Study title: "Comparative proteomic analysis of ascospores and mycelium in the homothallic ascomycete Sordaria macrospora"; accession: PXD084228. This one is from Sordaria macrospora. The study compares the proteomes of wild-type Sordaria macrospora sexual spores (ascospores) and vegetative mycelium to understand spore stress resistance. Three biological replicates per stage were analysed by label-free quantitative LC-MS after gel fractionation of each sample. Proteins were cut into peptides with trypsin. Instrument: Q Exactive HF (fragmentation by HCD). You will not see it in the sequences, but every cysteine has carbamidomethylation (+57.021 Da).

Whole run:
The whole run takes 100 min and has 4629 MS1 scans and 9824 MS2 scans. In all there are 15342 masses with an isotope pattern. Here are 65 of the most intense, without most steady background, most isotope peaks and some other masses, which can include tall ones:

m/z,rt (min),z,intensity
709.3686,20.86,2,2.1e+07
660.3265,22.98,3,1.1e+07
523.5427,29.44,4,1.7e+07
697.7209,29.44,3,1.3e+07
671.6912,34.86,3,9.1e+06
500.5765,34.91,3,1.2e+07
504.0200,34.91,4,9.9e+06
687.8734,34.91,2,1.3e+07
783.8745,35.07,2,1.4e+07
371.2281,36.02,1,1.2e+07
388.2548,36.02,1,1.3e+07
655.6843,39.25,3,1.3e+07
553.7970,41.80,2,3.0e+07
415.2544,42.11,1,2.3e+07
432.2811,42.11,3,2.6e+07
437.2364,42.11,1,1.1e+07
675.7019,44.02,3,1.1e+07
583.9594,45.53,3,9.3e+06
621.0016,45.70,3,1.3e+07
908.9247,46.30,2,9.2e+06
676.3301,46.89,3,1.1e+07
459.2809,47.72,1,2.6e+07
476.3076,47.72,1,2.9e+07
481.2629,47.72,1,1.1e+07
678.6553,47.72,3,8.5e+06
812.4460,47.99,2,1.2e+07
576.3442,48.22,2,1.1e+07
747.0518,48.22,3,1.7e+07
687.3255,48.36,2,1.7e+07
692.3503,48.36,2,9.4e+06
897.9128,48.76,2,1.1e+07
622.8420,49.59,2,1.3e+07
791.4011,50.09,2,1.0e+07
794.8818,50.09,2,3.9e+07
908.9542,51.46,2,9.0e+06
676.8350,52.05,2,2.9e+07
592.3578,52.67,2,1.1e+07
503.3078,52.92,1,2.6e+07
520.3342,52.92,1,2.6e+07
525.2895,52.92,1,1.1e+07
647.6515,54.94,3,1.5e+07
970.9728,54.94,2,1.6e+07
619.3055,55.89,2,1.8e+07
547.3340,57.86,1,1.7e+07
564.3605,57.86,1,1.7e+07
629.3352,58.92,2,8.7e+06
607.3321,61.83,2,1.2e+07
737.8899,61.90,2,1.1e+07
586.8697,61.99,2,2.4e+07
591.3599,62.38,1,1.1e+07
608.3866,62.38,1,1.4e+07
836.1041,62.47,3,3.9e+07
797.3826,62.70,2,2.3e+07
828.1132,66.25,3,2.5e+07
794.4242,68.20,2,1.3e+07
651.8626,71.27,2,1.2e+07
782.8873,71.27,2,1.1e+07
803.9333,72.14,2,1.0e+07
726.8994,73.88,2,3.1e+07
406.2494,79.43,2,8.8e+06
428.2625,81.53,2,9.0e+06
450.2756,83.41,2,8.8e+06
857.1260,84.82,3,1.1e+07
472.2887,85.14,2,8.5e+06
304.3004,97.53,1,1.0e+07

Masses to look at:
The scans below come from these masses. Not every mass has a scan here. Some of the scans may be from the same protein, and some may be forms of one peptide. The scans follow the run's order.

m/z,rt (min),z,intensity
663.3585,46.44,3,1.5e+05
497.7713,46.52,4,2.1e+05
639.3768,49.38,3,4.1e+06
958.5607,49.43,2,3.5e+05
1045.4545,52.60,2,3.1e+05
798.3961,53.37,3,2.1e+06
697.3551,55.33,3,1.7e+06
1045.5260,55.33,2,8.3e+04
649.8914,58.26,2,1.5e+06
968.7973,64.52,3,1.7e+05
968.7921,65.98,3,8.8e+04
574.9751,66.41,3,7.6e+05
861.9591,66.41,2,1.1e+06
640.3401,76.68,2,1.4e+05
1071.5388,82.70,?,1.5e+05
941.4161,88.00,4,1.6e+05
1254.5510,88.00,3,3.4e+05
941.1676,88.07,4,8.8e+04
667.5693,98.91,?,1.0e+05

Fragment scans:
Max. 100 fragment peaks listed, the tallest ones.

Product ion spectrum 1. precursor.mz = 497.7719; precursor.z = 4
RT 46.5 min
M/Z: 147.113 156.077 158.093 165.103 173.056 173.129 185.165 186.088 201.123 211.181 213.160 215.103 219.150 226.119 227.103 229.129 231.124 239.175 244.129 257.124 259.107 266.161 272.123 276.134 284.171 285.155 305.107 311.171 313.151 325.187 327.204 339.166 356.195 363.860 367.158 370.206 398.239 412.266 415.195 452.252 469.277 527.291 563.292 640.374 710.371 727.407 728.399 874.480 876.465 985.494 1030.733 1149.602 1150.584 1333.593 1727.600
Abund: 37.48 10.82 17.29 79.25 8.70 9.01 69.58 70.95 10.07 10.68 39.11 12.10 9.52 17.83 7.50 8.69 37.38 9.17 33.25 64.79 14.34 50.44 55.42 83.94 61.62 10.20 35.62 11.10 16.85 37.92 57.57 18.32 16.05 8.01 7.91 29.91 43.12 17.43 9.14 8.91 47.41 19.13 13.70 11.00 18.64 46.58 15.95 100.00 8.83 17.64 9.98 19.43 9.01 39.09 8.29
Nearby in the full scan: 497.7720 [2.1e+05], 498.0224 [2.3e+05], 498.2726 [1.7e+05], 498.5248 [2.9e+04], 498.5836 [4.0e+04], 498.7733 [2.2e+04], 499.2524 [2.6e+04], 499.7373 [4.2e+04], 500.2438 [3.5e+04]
Labelled peaks: 147.113 is y(1)+ +K, 284.171 is y(2)+ +H, 412.266 is y(3)+ +K, 527.291 is y(4)+ +D, 640.374 is y(5)+ +I, 727.407 is y(6)+ +S, 874.480 is y(7)+ +F, 1149.602 is y(9)+ +FQ, 213.160 is b(2)+ +LV, 327.204 is b(3)+ +N, 398.239 is b(4)+ +A, 469.277 is b(5)+ +A, 266.161 is y(2)-H2O+, 452.252 is b(5)-NH3+, 185.165 is a(2)+, 257.124 is NAA internal, 272.123 is VDG internal, 285.155 is VNA internal
Putative IDs:
* LVNAAVDGVFQFSIDKHK: 0.99

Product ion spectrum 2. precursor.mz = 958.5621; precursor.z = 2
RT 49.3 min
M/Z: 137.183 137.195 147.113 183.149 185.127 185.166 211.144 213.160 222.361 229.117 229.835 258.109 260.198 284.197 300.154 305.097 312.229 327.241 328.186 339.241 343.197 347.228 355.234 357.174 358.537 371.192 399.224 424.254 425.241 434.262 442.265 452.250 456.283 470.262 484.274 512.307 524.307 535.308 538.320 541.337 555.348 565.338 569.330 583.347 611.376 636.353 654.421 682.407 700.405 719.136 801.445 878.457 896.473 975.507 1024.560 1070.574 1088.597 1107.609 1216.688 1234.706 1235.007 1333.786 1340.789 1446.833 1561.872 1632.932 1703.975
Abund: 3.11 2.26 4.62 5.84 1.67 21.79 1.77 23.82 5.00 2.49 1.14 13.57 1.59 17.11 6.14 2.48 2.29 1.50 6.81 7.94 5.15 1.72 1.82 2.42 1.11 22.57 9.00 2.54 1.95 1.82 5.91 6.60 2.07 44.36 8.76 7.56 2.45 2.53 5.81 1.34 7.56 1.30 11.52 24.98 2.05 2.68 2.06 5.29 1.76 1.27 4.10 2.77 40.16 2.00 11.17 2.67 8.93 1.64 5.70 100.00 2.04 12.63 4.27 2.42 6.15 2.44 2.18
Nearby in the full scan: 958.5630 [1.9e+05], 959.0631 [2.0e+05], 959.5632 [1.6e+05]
Labelled peaks: 147.113 is y(1)+ +K, 260.198 is y(2)+ +L, 347.228 is y(3)+ +S, 434.262 is y(4)+ +S, 535.308 is y(5)+ +T, 636.353 is y(6)+ +T, 896.473 is y(8)+ +PY, 1024.560 is y(9)+ +K, 569.330 is y(10)++ +I, 1234.706 is y(11)+ +P, 1333.786 is y(12)+ +V, 1561.872 is y(14)+ +DL, 1632.932 is y(15)+ +A, 1703.975 is y(16)+ +A, 213.160 is b(2)+ +VI, 284.197 is b(3)+ +A, 355.234 is b(4)+ +A, 470.262 is b(5)+ +D, 583.347 is b(6)+ +L, 682.407 is b(7)+ +V, 878.457 is y(8)-H2O+, 1216.688 is y(11)-H2O+, 452.250 is b(5)-H2O+, 565.338 is b(6)-H2O+, 185.166 is a(2)+, 327.241 is a(4)+, 442.265 is a(5)+, 555.348 is a(6)+, 654.421 is a(7)+, 183.149 is PI-CO internal, 185.127 is IA internal, 211.144 is PI internal, 229.117 is DL internal, 258.109 is AAD internal, 300.154 is ADL internal, 328.186 is DLV internal, 339.241 is PIK internal, 371.192 is IAAD internal, 399.224 is ADLV internal, 425.241 is DLVP internal, 700.405 is PIKPYT internal
Putative IDs:
* VIAADLVPIKPYTTSSLK: 0.99

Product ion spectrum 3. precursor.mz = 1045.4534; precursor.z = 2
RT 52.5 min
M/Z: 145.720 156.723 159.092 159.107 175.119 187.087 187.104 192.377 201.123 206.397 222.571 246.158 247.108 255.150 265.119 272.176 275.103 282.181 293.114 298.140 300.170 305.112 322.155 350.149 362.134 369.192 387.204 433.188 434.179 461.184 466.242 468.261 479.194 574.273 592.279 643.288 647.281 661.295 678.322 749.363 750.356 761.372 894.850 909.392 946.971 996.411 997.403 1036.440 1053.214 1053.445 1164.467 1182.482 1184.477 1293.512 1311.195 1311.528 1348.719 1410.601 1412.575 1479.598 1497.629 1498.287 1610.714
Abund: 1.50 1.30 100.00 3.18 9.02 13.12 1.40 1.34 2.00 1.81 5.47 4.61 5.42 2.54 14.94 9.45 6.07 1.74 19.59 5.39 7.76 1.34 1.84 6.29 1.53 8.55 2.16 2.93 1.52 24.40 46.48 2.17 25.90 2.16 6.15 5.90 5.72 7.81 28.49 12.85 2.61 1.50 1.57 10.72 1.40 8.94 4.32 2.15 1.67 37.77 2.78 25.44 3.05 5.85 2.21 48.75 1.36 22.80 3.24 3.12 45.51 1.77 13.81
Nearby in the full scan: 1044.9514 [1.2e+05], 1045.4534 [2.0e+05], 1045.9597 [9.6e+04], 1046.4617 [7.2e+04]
Labelled peaks: 175.119 is y(1)+ +R, 246.158 is y(2)+ +A, 466.242 is y(4)+ +GY, 678.322 is y(6)+ +PD, 749.363 is y(7)+ +A, 909.392 is y(8)+ +C, 1053.445 is y(10)+ +GS, 1182.482 is y(11)+ +E, 1311.528 is y(12)+ +E, 1410.601 is y(13)+ +V, 1497.629 is y(14)+ +S, 1610.714 is y(15)+ +L, 293.114 is b(2)+ +EY, 479.194 is b(3)+ +W, 592.279 is b(4)+ +L, 1164.467 is y(11)-H2O+, 1293.512 is y(12)-H2O+, 275.103 is b(2)-H2O+, 461.184 is b(3)-H2O+, 574.273 is b(4)-H2O+, 661.295 is b(5)-H2O+, 265.119 is a(2)+, 1036.440 is p-NH3++, 201.123 is LS internal, 272.176 is WL-CO internal, 300.170 is WL internal, 322.155 is YW-CO internal, 350.149 is YW internal, 369.192 is WLS-H2O internal, 387.204 is WLS internal, 159.092 is W immonium
Putative IDs:
* EYWLSVEEGSCAPDGYAR at M+1: 0.99

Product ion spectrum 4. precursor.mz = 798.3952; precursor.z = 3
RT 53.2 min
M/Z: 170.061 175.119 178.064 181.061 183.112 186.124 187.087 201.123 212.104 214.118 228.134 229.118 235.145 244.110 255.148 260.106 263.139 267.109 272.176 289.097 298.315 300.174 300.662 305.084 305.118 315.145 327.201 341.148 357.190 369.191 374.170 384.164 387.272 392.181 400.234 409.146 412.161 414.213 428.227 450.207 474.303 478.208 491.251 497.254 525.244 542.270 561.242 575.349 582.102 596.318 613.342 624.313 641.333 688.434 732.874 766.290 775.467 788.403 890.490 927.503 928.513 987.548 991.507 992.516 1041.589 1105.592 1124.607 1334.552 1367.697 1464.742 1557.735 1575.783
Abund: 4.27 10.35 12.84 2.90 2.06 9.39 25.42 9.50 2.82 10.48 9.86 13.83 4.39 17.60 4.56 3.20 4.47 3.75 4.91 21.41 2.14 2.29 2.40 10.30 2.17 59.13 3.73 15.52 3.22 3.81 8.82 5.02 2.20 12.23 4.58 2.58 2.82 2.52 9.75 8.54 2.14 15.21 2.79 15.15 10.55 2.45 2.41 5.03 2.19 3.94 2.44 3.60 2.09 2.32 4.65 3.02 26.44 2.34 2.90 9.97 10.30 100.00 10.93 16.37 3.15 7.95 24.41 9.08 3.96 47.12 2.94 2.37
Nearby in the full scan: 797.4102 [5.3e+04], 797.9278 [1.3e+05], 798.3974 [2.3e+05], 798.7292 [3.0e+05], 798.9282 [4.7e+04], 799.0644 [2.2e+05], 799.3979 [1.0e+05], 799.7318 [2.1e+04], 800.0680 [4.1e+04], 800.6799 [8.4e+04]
Labelled peaks: 175.119 is y(1)+ +R, 387.272 is y(3)+ +VL, 474.303 is y(4)+ +S, 575.349 is y(5)+ +T, 688.434 is y(6)+ +I, 775.467 is y(7)+ +S, 890.490 is y(8)+ +D, 987.548 is y(9)+ +P, 1124.607 is y(10)+ +H, 1367.697 is y(12)+ +NE, 1464.742 is y(13)+ +P, 732.874 is y(13)++, 315.145 is b(3)+ +AGW, 428.227 is b(4)+ +L, 542.270 is b(5)+ +N, 641.333 is b(6)+ +V, 1575.783 is y(14)-NH3+, 525.244 is b(5)-NH3+, 624.313 is b(6)-NH3+, 400.234 is a(4)+, 613.342 is a(6)+, 183.112 is SI-H2O internal, 186.124 is NV-CO internal, 201.123 is SI internal, 212.104 is PN internal, 214.118 is NV internal, 228.134 is LN internal, 244.110 is GW internal, 260.106 is VC internal, 267.109 is EH internal, 289.097 is CQ internal, 327.201 is LNV internal, 341.148 is PNE internal, 357.190 is GWL internal, 414.213 is WLN internal
Putative IDs:
* AGWLNVCQPNEHPDSITSVLR: 0.99

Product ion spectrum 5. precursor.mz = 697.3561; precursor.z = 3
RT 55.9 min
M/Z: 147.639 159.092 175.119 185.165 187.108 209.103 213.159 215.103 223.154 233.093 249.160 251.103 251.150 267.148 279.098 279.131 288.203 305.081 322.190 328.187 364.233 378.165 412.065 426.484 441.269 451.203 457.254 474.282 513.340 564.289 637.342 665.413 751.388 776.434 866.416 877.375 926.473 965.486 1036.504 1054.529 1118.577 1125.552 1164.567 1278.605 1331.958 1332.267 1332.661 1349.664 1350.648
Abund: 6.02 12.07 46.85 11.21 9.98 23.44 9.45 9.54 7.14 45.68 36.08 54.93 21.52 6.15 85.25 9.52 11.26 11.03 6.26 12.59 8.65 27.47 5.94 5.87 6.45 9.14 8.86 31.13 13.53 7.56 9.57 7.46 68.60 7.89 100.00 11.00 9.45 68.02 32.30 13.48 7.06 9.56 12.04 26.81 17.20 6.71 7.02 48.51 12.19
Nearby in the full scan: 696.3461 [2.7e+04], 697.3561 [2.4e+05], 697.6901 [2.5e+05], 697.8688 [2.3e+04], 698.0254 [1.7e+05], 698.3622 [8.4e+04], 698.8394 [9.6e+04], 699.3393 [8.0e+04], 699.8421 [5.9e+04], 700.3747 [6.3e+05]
Labelled peaks: 175.119 is y(1)+ +R, 288.203 is y(2)+ +I, 474.282 is y(3)+ +W, 637.342 is y(4)+ +Y, 751.388 is y(5)+ +N, 866.416 is y(6)+ +D, 965.486 is y(7)+ +V, 1164.567 is y(9)+ +QA, 1278.605 is y(10)+ +N, 1349.664 is y(11)+ +A, 279.098 is b(2)+ +YD, 378.165 is b(3)+ +V, 926.473 is b(8)+, 1054.529 is b(9)+ +Q, 1125.552 is b(10)+ +A, 457.254 is y(3)-NH3+, 251.103 is a(2)+, 185.165 is VI-CO internal, 187.108 is DV-CO internal, 209.103 is HA internal, 213.159 is VI internal, 215.103 is DV internal, 223.154 is LH-CO internal, 251.150 is LH internal, 322.190 is LHA internal, 328.187 is DVI internal, 364.233 is ILH internal, 441.269 is DVIL internal, 451.203 is HANQ internal, 159.092 is W immonium
Putative IDs:
* YDVILHANQAVDNYWIR: 0.99

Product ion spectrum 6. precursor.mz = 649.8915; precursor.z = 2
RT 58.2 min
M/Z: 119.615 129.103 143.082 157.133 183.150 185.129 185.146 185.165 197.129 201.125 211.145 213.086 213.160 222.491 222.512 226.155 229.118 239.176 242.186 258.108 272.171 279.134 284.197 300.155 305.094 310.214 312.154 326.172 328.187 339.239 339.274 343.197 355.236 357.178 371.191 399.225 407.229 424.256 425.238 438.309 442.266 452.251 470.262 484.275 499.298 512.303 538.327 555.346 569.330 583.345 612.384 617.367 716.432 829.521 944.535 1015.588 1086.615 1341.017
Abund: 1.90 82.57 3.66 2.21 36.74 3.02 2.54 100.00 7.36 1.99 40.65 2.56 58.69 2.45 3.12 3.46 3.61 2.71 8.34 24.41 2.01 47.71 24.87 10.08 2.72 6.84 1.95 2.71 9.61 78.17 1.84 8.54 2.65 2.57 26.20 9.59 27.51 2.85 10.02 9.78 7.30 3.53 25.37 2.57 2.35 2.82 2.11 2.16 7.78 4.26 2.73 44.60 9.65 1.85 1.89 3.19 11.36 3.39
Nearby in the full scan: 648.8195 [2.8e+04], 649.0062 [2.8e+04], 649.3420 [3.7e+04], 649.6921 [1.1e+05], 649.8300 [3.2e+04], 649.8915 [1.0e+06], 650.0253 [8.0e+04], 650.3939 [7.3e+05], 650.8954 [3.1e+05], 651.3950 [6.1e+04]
Against scan 2, the neutral mass is about 617.34 Da lighter. The peaks in common include that scan's b(2)+, b(3)+, b(4)+, b(5)+ and b(6)+. Moved by the same mass: scan 2's y(8)+ to 279.134 (y(2)+ here), y(9)+ to 407.229 (y(3)+ here), y(11)+ to 617.367 (y(5)+ here), y(12)+ to 716.432 (y(6)+ here), y(15)+ to 1015.588 (y(9)+ here).
Labelled peaks: 279.134 is y(2)+ +PY, 407.229 is y(3)+ +K, 617.367 is y(5)+ +PI, 716.432 is y(6)+ +V, 829.521 is y(7)+ +L, 1015.588 is y(9)+ +AD, 1086.615 is y(10)+ +A, 213.160 is b(2)+ +VI, 284.197 is b(3)+ +A, 355.236 is b(4)+ +A, 470.262 is b(5)+ +D, 583.345 is b(6)+ +L, 452.251 is b(5)-H2O+, 185.165 is a(2)+, 442.266 is a(5)+, 143.082 is AA internal, 157.133 is IA-CO internal, 183.150 is PI-CO internal, 185.129 is IA internal, 197.129 is VP internal, 201.125 is DL-CO internal, 211.145 is PI internal, 226.155 is KP internal, 229.118 is DL internal, 242.186 is IK internal, 258.108 is AAD internal, 300.155 is ADL internal, 310.214 is LVP internal, 328.187 is DLV internal, 339.239 is PIK internal, 371.191 is IAAD internal, 399.225 is ADLV internal, 425.238 is DLVP internal, 438.309 is VPIK internal
Putative IDs:
* VIAADLVPIKPY: 0.99

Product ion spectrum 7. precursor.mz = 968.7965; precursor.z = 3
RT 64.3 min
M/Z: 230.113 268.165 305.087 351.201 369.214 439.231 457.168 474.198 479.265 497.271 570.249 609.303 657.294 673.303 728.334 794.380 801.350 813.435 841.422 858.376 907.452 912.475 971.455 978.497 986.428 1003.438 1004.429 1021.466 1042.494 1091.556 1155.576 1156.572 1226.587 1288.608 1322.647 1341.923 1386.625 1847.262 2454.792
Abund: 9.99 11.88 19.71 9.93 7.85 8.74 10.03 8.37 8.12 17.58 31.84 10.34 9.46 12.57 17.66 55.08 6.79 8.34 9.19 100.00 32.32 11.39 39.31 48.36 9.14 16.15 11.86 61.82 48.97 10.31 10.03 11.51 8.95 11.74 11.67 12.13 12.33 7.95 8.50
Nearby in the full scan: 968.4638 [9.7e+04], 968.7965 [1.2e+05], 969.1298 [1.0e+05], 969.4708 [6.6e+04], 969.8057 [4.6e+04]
Labelled peaks: 439.231 is y(3)+ +TYR, 673.303 is y(5)+ +SM[Oxidation], 801.350 is y(6)+ +Q, 858.376 is y(7)+ +G, 971.455 is y(8)+ +I, 1042.494 is y(9)+ +A, 1155.576 is y(10)+ +I, 1386.625 is y(12)+ +CA, 474.198 is b(5)+, 1021.466 is b(10)+, 1288.608 is b(13)+ +PGI, 794.380 is y(7)-CH4SO+, 978.497 is y(9)-CH4SO+, 1322.647 is y(12)-CH4SO+, 457.168 is b(5)-NH3+, 570.249 is b(6)-NH3+, 1003.438 is b(10)-H2O+, 1004.429 is b(10)-NH3+, 230.113 is TQ internal, 268.165 is PGI internal, 369.214 is PGIT internal, 497.271 is PGITQ internal, 1156.572 is y(10)+ M+1
Putative IDs:
* QSGSNIYDGVPGITQCAIAIGQSM[Oxidation]TYR at M+1: 0.85
* none of these: 0.15

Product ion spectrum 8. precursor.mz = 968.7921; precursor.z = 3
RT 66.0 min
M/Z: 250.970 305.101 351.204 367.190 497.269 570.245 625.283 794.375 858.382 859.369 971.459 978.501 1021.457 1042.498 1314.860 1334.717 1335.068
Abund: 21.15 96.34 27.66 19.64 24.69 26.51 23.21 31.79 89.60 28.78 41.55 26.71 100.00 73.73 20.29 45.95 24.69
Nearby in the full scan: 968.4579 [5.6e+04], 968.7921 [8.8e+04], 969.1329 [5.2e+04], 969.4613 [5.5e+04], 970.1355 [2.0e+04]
Labelled peaks: 858.382 is y(7)+, 971.459 is y(8)+ +I, 1042.498 is y(9)+ +A, 1021.457 is b(10)+, 794.375 is y(7)-CH4SO+, 978.501 is y(9)-CH4SO+, 570.245 is b(6)-NH3+, 497.269 is PGITQ internal
Putative IDs:
* QSGSNIYDGVPGITQCAIAIGQSM[Oxidation]TYR at M+1: 0.35
* QSGSNIYDGVPGITQ[Deamidated]CAIAIGQSM[Oxidation]TYR: 0.15
* none of these: 0.50

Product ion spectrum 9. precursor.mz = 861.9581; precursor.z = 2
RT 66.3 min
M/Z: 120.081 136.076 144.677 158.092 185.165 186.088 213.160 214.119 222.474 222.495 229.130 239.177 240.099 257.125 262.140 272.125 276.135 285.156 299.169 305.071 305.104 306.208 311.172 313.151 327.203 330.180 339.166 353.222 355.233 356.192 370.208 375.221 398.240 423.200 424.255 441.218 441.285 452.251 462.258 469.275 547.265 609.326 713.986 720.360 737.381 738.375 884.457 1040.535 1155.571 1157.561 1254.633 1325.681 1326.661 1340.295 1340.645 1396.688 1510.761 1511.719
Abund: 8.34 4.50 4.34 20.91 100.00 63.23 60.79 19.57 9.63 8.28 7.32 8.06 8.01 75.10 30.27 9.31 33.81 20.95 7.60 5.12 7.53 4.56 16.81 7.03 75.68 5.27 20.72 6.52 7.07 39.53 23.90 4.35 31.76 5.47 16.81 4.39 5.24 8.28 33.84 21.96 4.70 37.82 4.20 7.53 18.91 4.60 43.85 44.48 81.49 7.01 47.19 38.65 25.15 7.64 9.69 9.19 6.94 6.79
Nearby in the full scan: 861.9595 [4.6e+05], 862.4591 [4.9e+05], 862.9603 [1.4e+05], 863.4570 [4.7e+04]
Against scan 1, the neutral mass is about 265.16 Da lighter. Recurring here: that scan's b(2)+, b(3)+, b(4)+ and b(5)+. Shifted by that mass: scan 1's y(4)+ to 262.140 (y(2)+ here), y(5)+ to 375.221 (y(3)+ here), y(6)+ to 462.258 (y(4)+ here), y(7)+ to 609.326 (y(5)+ here), y(9)+ to 884.457 (y(7)+ here).
Labelled peaks: 262.140 is y(2)+ +DK, 375.221 is y(3)+ +I, 462.258 is y(4)+ +S, 609.326 is y(5)+ +F, 737.381 is y(6)+ +Q, 884.457 is y(7)+ +F, 1040.535 is y(9)+ +GV, 1155.571 is y(10)+ +D, 1254.633 is y(11)+ +V, 1325.681 is y(12)+ +A, 1396.688 is y(13)+ +A, 1510.761 is y(14)+ +N, 213.160 is b(2)+ +LV, 327.203 is b(3)+ +N, 398.240 is b(4)+ +A, 469.275 is b(5)+ +A, 720.360 is y(6)-NH3+, 452.251 is b(5)-NH3+, 185.165 is a(2)+, 441.285 is a(5)+, 158.092 is NA-CO internal, 186.088 is NA internal, 214.119 is VN internal, 257.125 is NAA internal, 272.125 is VDG internal, 276.135 is FQ internal, 285.156 is VNA internal, 356.192 is VNAA internal, 423.200 is FQF internal, 120.081 is F immonium
Putative IDs:
* LVNAAVDGVFQFSIDK: 0.99

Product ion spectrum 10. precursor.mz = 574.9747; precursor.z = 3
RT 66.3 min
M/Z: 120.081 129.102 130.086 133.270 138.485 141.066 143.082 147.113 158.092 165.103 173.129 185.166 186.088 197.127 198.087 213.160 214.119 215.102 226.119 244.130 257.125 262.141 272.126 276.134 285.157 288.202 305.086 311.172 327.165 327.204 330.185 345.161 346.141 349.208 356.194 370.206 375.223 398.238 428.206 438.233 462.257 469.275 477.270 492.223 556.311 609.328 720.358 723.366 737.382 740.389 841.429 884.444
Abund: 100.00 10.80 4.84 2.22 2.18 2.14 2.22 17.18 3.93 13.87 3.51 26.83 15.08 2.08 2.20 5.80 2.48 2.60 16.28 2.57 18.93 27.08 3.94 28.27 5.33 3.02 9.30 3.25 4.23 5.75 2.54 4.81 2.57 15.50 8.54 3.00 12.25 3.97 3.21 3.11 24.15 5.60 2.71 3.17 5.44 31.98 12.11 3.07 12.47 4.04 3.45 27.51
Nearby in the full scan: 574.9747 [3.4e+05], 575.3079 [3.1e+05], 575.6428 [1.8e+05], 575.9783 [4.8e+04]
The same neutral mass as scan 9, at another charge and at about the same time. The peaks in common include scan 9's b(4)+, b(5)+, y(2)+, y(3)+, y(4)+, y(5)+, y(6)+ and y(7)+.
Labelled peaks: 147.113 is y(1)+ +K, 262.141 is y(2)+ +D, 375.223 is y(3)+ +I, 462.257 is y(4)+ +S, 609.328 is y(5)+ +F, 737.382 is y(6)+ +Q, 884.444 is y(7)+ +F, 213.160 is b(2)+ +LV, 327.204 is b(3)+ +N, 398.238 is b(4)+ +A, 469.275 is b(5)+ +A, 740.389 is b(8)+ +VDG, 129.102 is y(1)-H2O+, 130.086 is y(1)-NH3+, 244.130 is y(2)-H2O+, 720.358 is y(6)-NH3+, 723.366 is b(8)-NH3+, 185.166 is a(2)+, 143.082 is AA internal, 158.092 is NA-CO internal, 186.088 is NA internal, 214.119 is VN internal, 215.102 is VD internal, 257.125 is NAA internal, 272.126 is VDG internal, 276.134 is FQ internal, 285.157 is VNA internal, 356.194 is VNAA internal, 120.081 is F immonium
Putative IDs:
* LVNAAVDGVFQFSIDK: 0.99

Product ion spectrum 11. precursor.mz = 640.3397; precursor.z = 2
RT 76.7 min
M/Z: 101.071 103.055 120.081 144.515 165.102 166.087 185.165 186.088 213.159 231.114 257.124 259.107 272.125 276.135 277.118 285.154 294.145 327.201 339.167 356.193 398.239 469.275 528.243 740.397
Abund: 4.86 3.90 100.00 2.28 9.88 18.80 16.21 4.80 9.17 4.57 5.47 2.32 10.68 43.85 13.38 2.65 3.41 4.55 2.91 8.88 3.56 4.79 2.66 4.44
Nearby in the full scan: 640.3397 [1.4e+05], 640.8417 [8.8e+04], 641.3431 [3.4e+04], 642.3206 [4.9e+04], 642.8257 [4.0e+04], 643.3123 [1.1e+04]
Relative to scan 9, this peptide measures about 443.24 Da lighter. Recurring here: that scan's b(2)+, b(3)+, b(4)+ and b(5)+. Moved by the same mass: scan 9's y(5)+ to 166.087 (y(1)+ here), y(6)+ to 294.145 (y(2)+ here).
Labelled peaks: 166.087 is y(1)+ +F, 294.145 is y(2)+ +Q, 213.159 is b(2)+ +LV, 327.201 is b(3)+ +N, 398.239 is b(4)+ +A, 469.275 is b(5)+ +A, 740.397 is b(8)+ +VDG, 276.135 is y(2)-H2O+, 277.118 is y(2)-NH3+, 185.165 is a(2)+, 186.088 is NA internal, 257.124 is NAA internal, 272.125 is VDG internal, 285.154 is VNA internal, 356.193 is VNAA internal, 101.071 is Q immonium, 120.081 is F immonium
Putative IDs:
* LVNAAVDGVFQF: 0.99

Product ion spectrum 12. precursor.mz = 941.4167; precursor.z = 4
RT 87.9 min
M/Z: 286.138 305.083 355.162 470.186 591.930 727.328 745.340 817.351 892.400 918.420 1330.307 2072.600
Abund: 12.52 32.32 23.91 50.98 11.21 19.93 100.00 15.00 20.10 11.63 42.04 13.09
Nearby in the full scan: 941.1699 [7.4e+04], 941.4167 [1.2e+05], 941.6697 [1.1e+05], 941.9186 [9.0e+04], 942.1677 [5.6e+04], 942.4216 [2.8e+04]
Labelled peaks: 745.340 is y(7)+, 892.400 is y(8)+ +F, 286.138 is b(3)+ +ADV, 817.351 is b(8)+, 727.328 is y(7)-H2O+, 355.162 is PQE internal, 470.186 is PQED internal
Putative IDs:
* ADVTDSDLTQFNDICQTWSDSLGTQAFPQEDSGI at M+1: 0.40
* ADVTDSDLTQFN[Deamidated]DICQTWSDSLGTQAFPQEDSGI: 0.10
* none of these: 0.50

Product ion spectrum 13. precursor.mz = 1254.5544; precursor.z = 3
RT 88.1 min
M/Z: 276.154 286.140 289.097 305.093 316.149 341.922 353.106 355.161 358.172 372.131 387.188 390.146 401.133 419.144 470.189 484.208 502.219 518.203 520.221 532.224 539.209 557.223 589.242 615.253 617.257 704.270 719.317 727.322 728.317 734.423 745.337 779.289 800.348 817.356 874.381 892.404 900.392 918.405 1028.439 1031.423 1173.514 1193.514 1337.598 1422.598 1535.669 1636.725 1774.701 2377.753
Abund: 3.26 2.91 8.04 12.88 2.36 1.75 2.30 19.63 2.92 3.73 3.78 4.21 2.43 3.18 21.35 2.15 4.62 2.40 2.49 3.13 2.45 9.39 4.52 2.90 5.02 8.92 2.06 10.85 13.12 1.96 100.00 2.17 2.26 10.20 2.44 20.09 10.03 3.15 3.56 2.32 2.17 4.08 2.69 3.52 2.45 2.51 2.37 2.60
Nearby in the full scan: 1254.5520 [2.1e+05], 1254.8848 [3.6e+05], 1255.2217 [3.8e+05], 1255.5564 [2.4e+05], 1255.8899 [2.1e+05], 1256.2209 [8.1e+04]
Labelled peaks: 276.154 is y(3)+ +SGI, 520.221 is y(5)+ +ED, 745.337 is y(7)+ +PQ, 892.404 is y(8)+ +F, 286.140 is b(3)+ +ADV, 387.188 is b(4)+ +T, 502.219 is b(5)+ +D, 589.242 is b(6)+ +S, 704.270 is b(7)+ +D, 817.356 is b(8)+ +L, 918.405 is b(9)+ +T, 1193.514 is b(11)+ +QF, 1422.598 is b(13)+ +ND, 1535.669 is b(14)+ +I, 727.322 is y(7)-H2O+, 728.317 is y(7)-NH3+, 874.381 is y(8)-H2O+, 484.208 is b(5)-H2O+, 900.392 is b(9)-H2O+, 1028.439 is b(10)-H2O+, 289.097 is CQ internal, 316.149 is DVT internal, 355.161 is PQE internal, 358.172 is GTQA internal, 372.131 is CQT-H2O internal, 390.146 is CQT internal, 470.189 is PQED internal, 557.223 is PQEDS internal
Putative IDs:
* ADVTDSDLTQFNDICQTWSDSLGTQAFPQEDSGI: 0.90

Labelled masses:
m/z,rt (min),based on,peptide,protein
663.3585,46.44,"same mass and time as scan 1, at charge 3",LVNAAVDGVFQFSIDKHK,laccase (A0A8S8ZFG7)
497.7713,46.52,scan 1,LVNAAVDGVFQFSIDKHK,laccase (A0A8S8ZFG7)
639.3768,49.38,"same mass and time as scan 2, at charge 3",VIAADLVPIKPYTTSSLK,laccase (A0A8S8ZFG7)
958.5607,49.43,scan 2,VIAADLVPIKPYTTSSLK,laccase (A0A8S8ZFG7)
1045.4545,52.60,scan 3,EYWLSVEEGSCAPDGYAR at M+1,laccase (A0A8S8ZFG7)
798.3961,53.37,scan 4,AGWLNVCQPNEHPDSITSVLR,laccase (A0A8S8ZFG7)
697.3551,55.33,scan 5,YDVILHANQAVDNYWIR,laccase (A0A8S8ZFG7)
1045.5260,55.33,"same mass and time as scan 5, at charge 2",YDVILHANQAVDNYWIR,laccase (A0A8S8ZFG7)
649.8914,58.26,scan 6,VIAADLVPIKPY,laccase (A0A8S8ZFG7)
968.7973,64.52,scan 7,QSGSNIYDGVPGITQCAIAIGQSM[Oxidation]TYR at M+1,laccase (A0A8S8ZFG7)
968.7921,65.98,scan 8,QSGSNIYDGVPGITQCAIAIGQSM[Oxidation]TYR at M+1 (only a guess),"laccase (A0A8S8ZFG7), if the peptide is right"
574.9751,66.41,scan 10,LVNAAVDGVFQFSIDK,laccase (A0A8S8ZFG7)
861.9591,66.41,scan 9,LVNAAVDGVFQFSIDK,laccase (A0A8S8ZFG7)
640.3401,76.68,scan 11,LVNAAVDGVFQF,laccase (A0A8S8ZFG7)
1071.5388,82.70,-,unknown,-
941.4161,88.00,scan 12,ADVTDSDLTQFNDICQTWSDSLGTQAFPQEDSGI at M+1 (only a guess),"laccase (A0A8S8ZFG7), if the peptide is right"
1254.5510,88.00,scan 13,ADVTDSDLTQFNDICQTWSDSLGTQAFPQEDSGI,laccase (A0A8S8ZFG7)
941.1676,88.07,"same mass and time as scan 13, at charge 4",ADVTDSDLTQFNDICQTWSDSLGTQAFPQEDSGI,laccase (A0A8S8ZFG7)
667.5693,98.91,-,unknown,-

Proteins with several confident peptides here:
- Scans 1, 2, 3, 4, 5, 6, 7, 9, 10, 11 and 13: 10 peptides of laccase (SMACR_03641, A0A8S8ZFG7). These scans cover residues 80-97, 141-167, 279-296, 299-316, 323-360 and 564-597 of its 597 residues. Scans 8 and 12 may belong here too.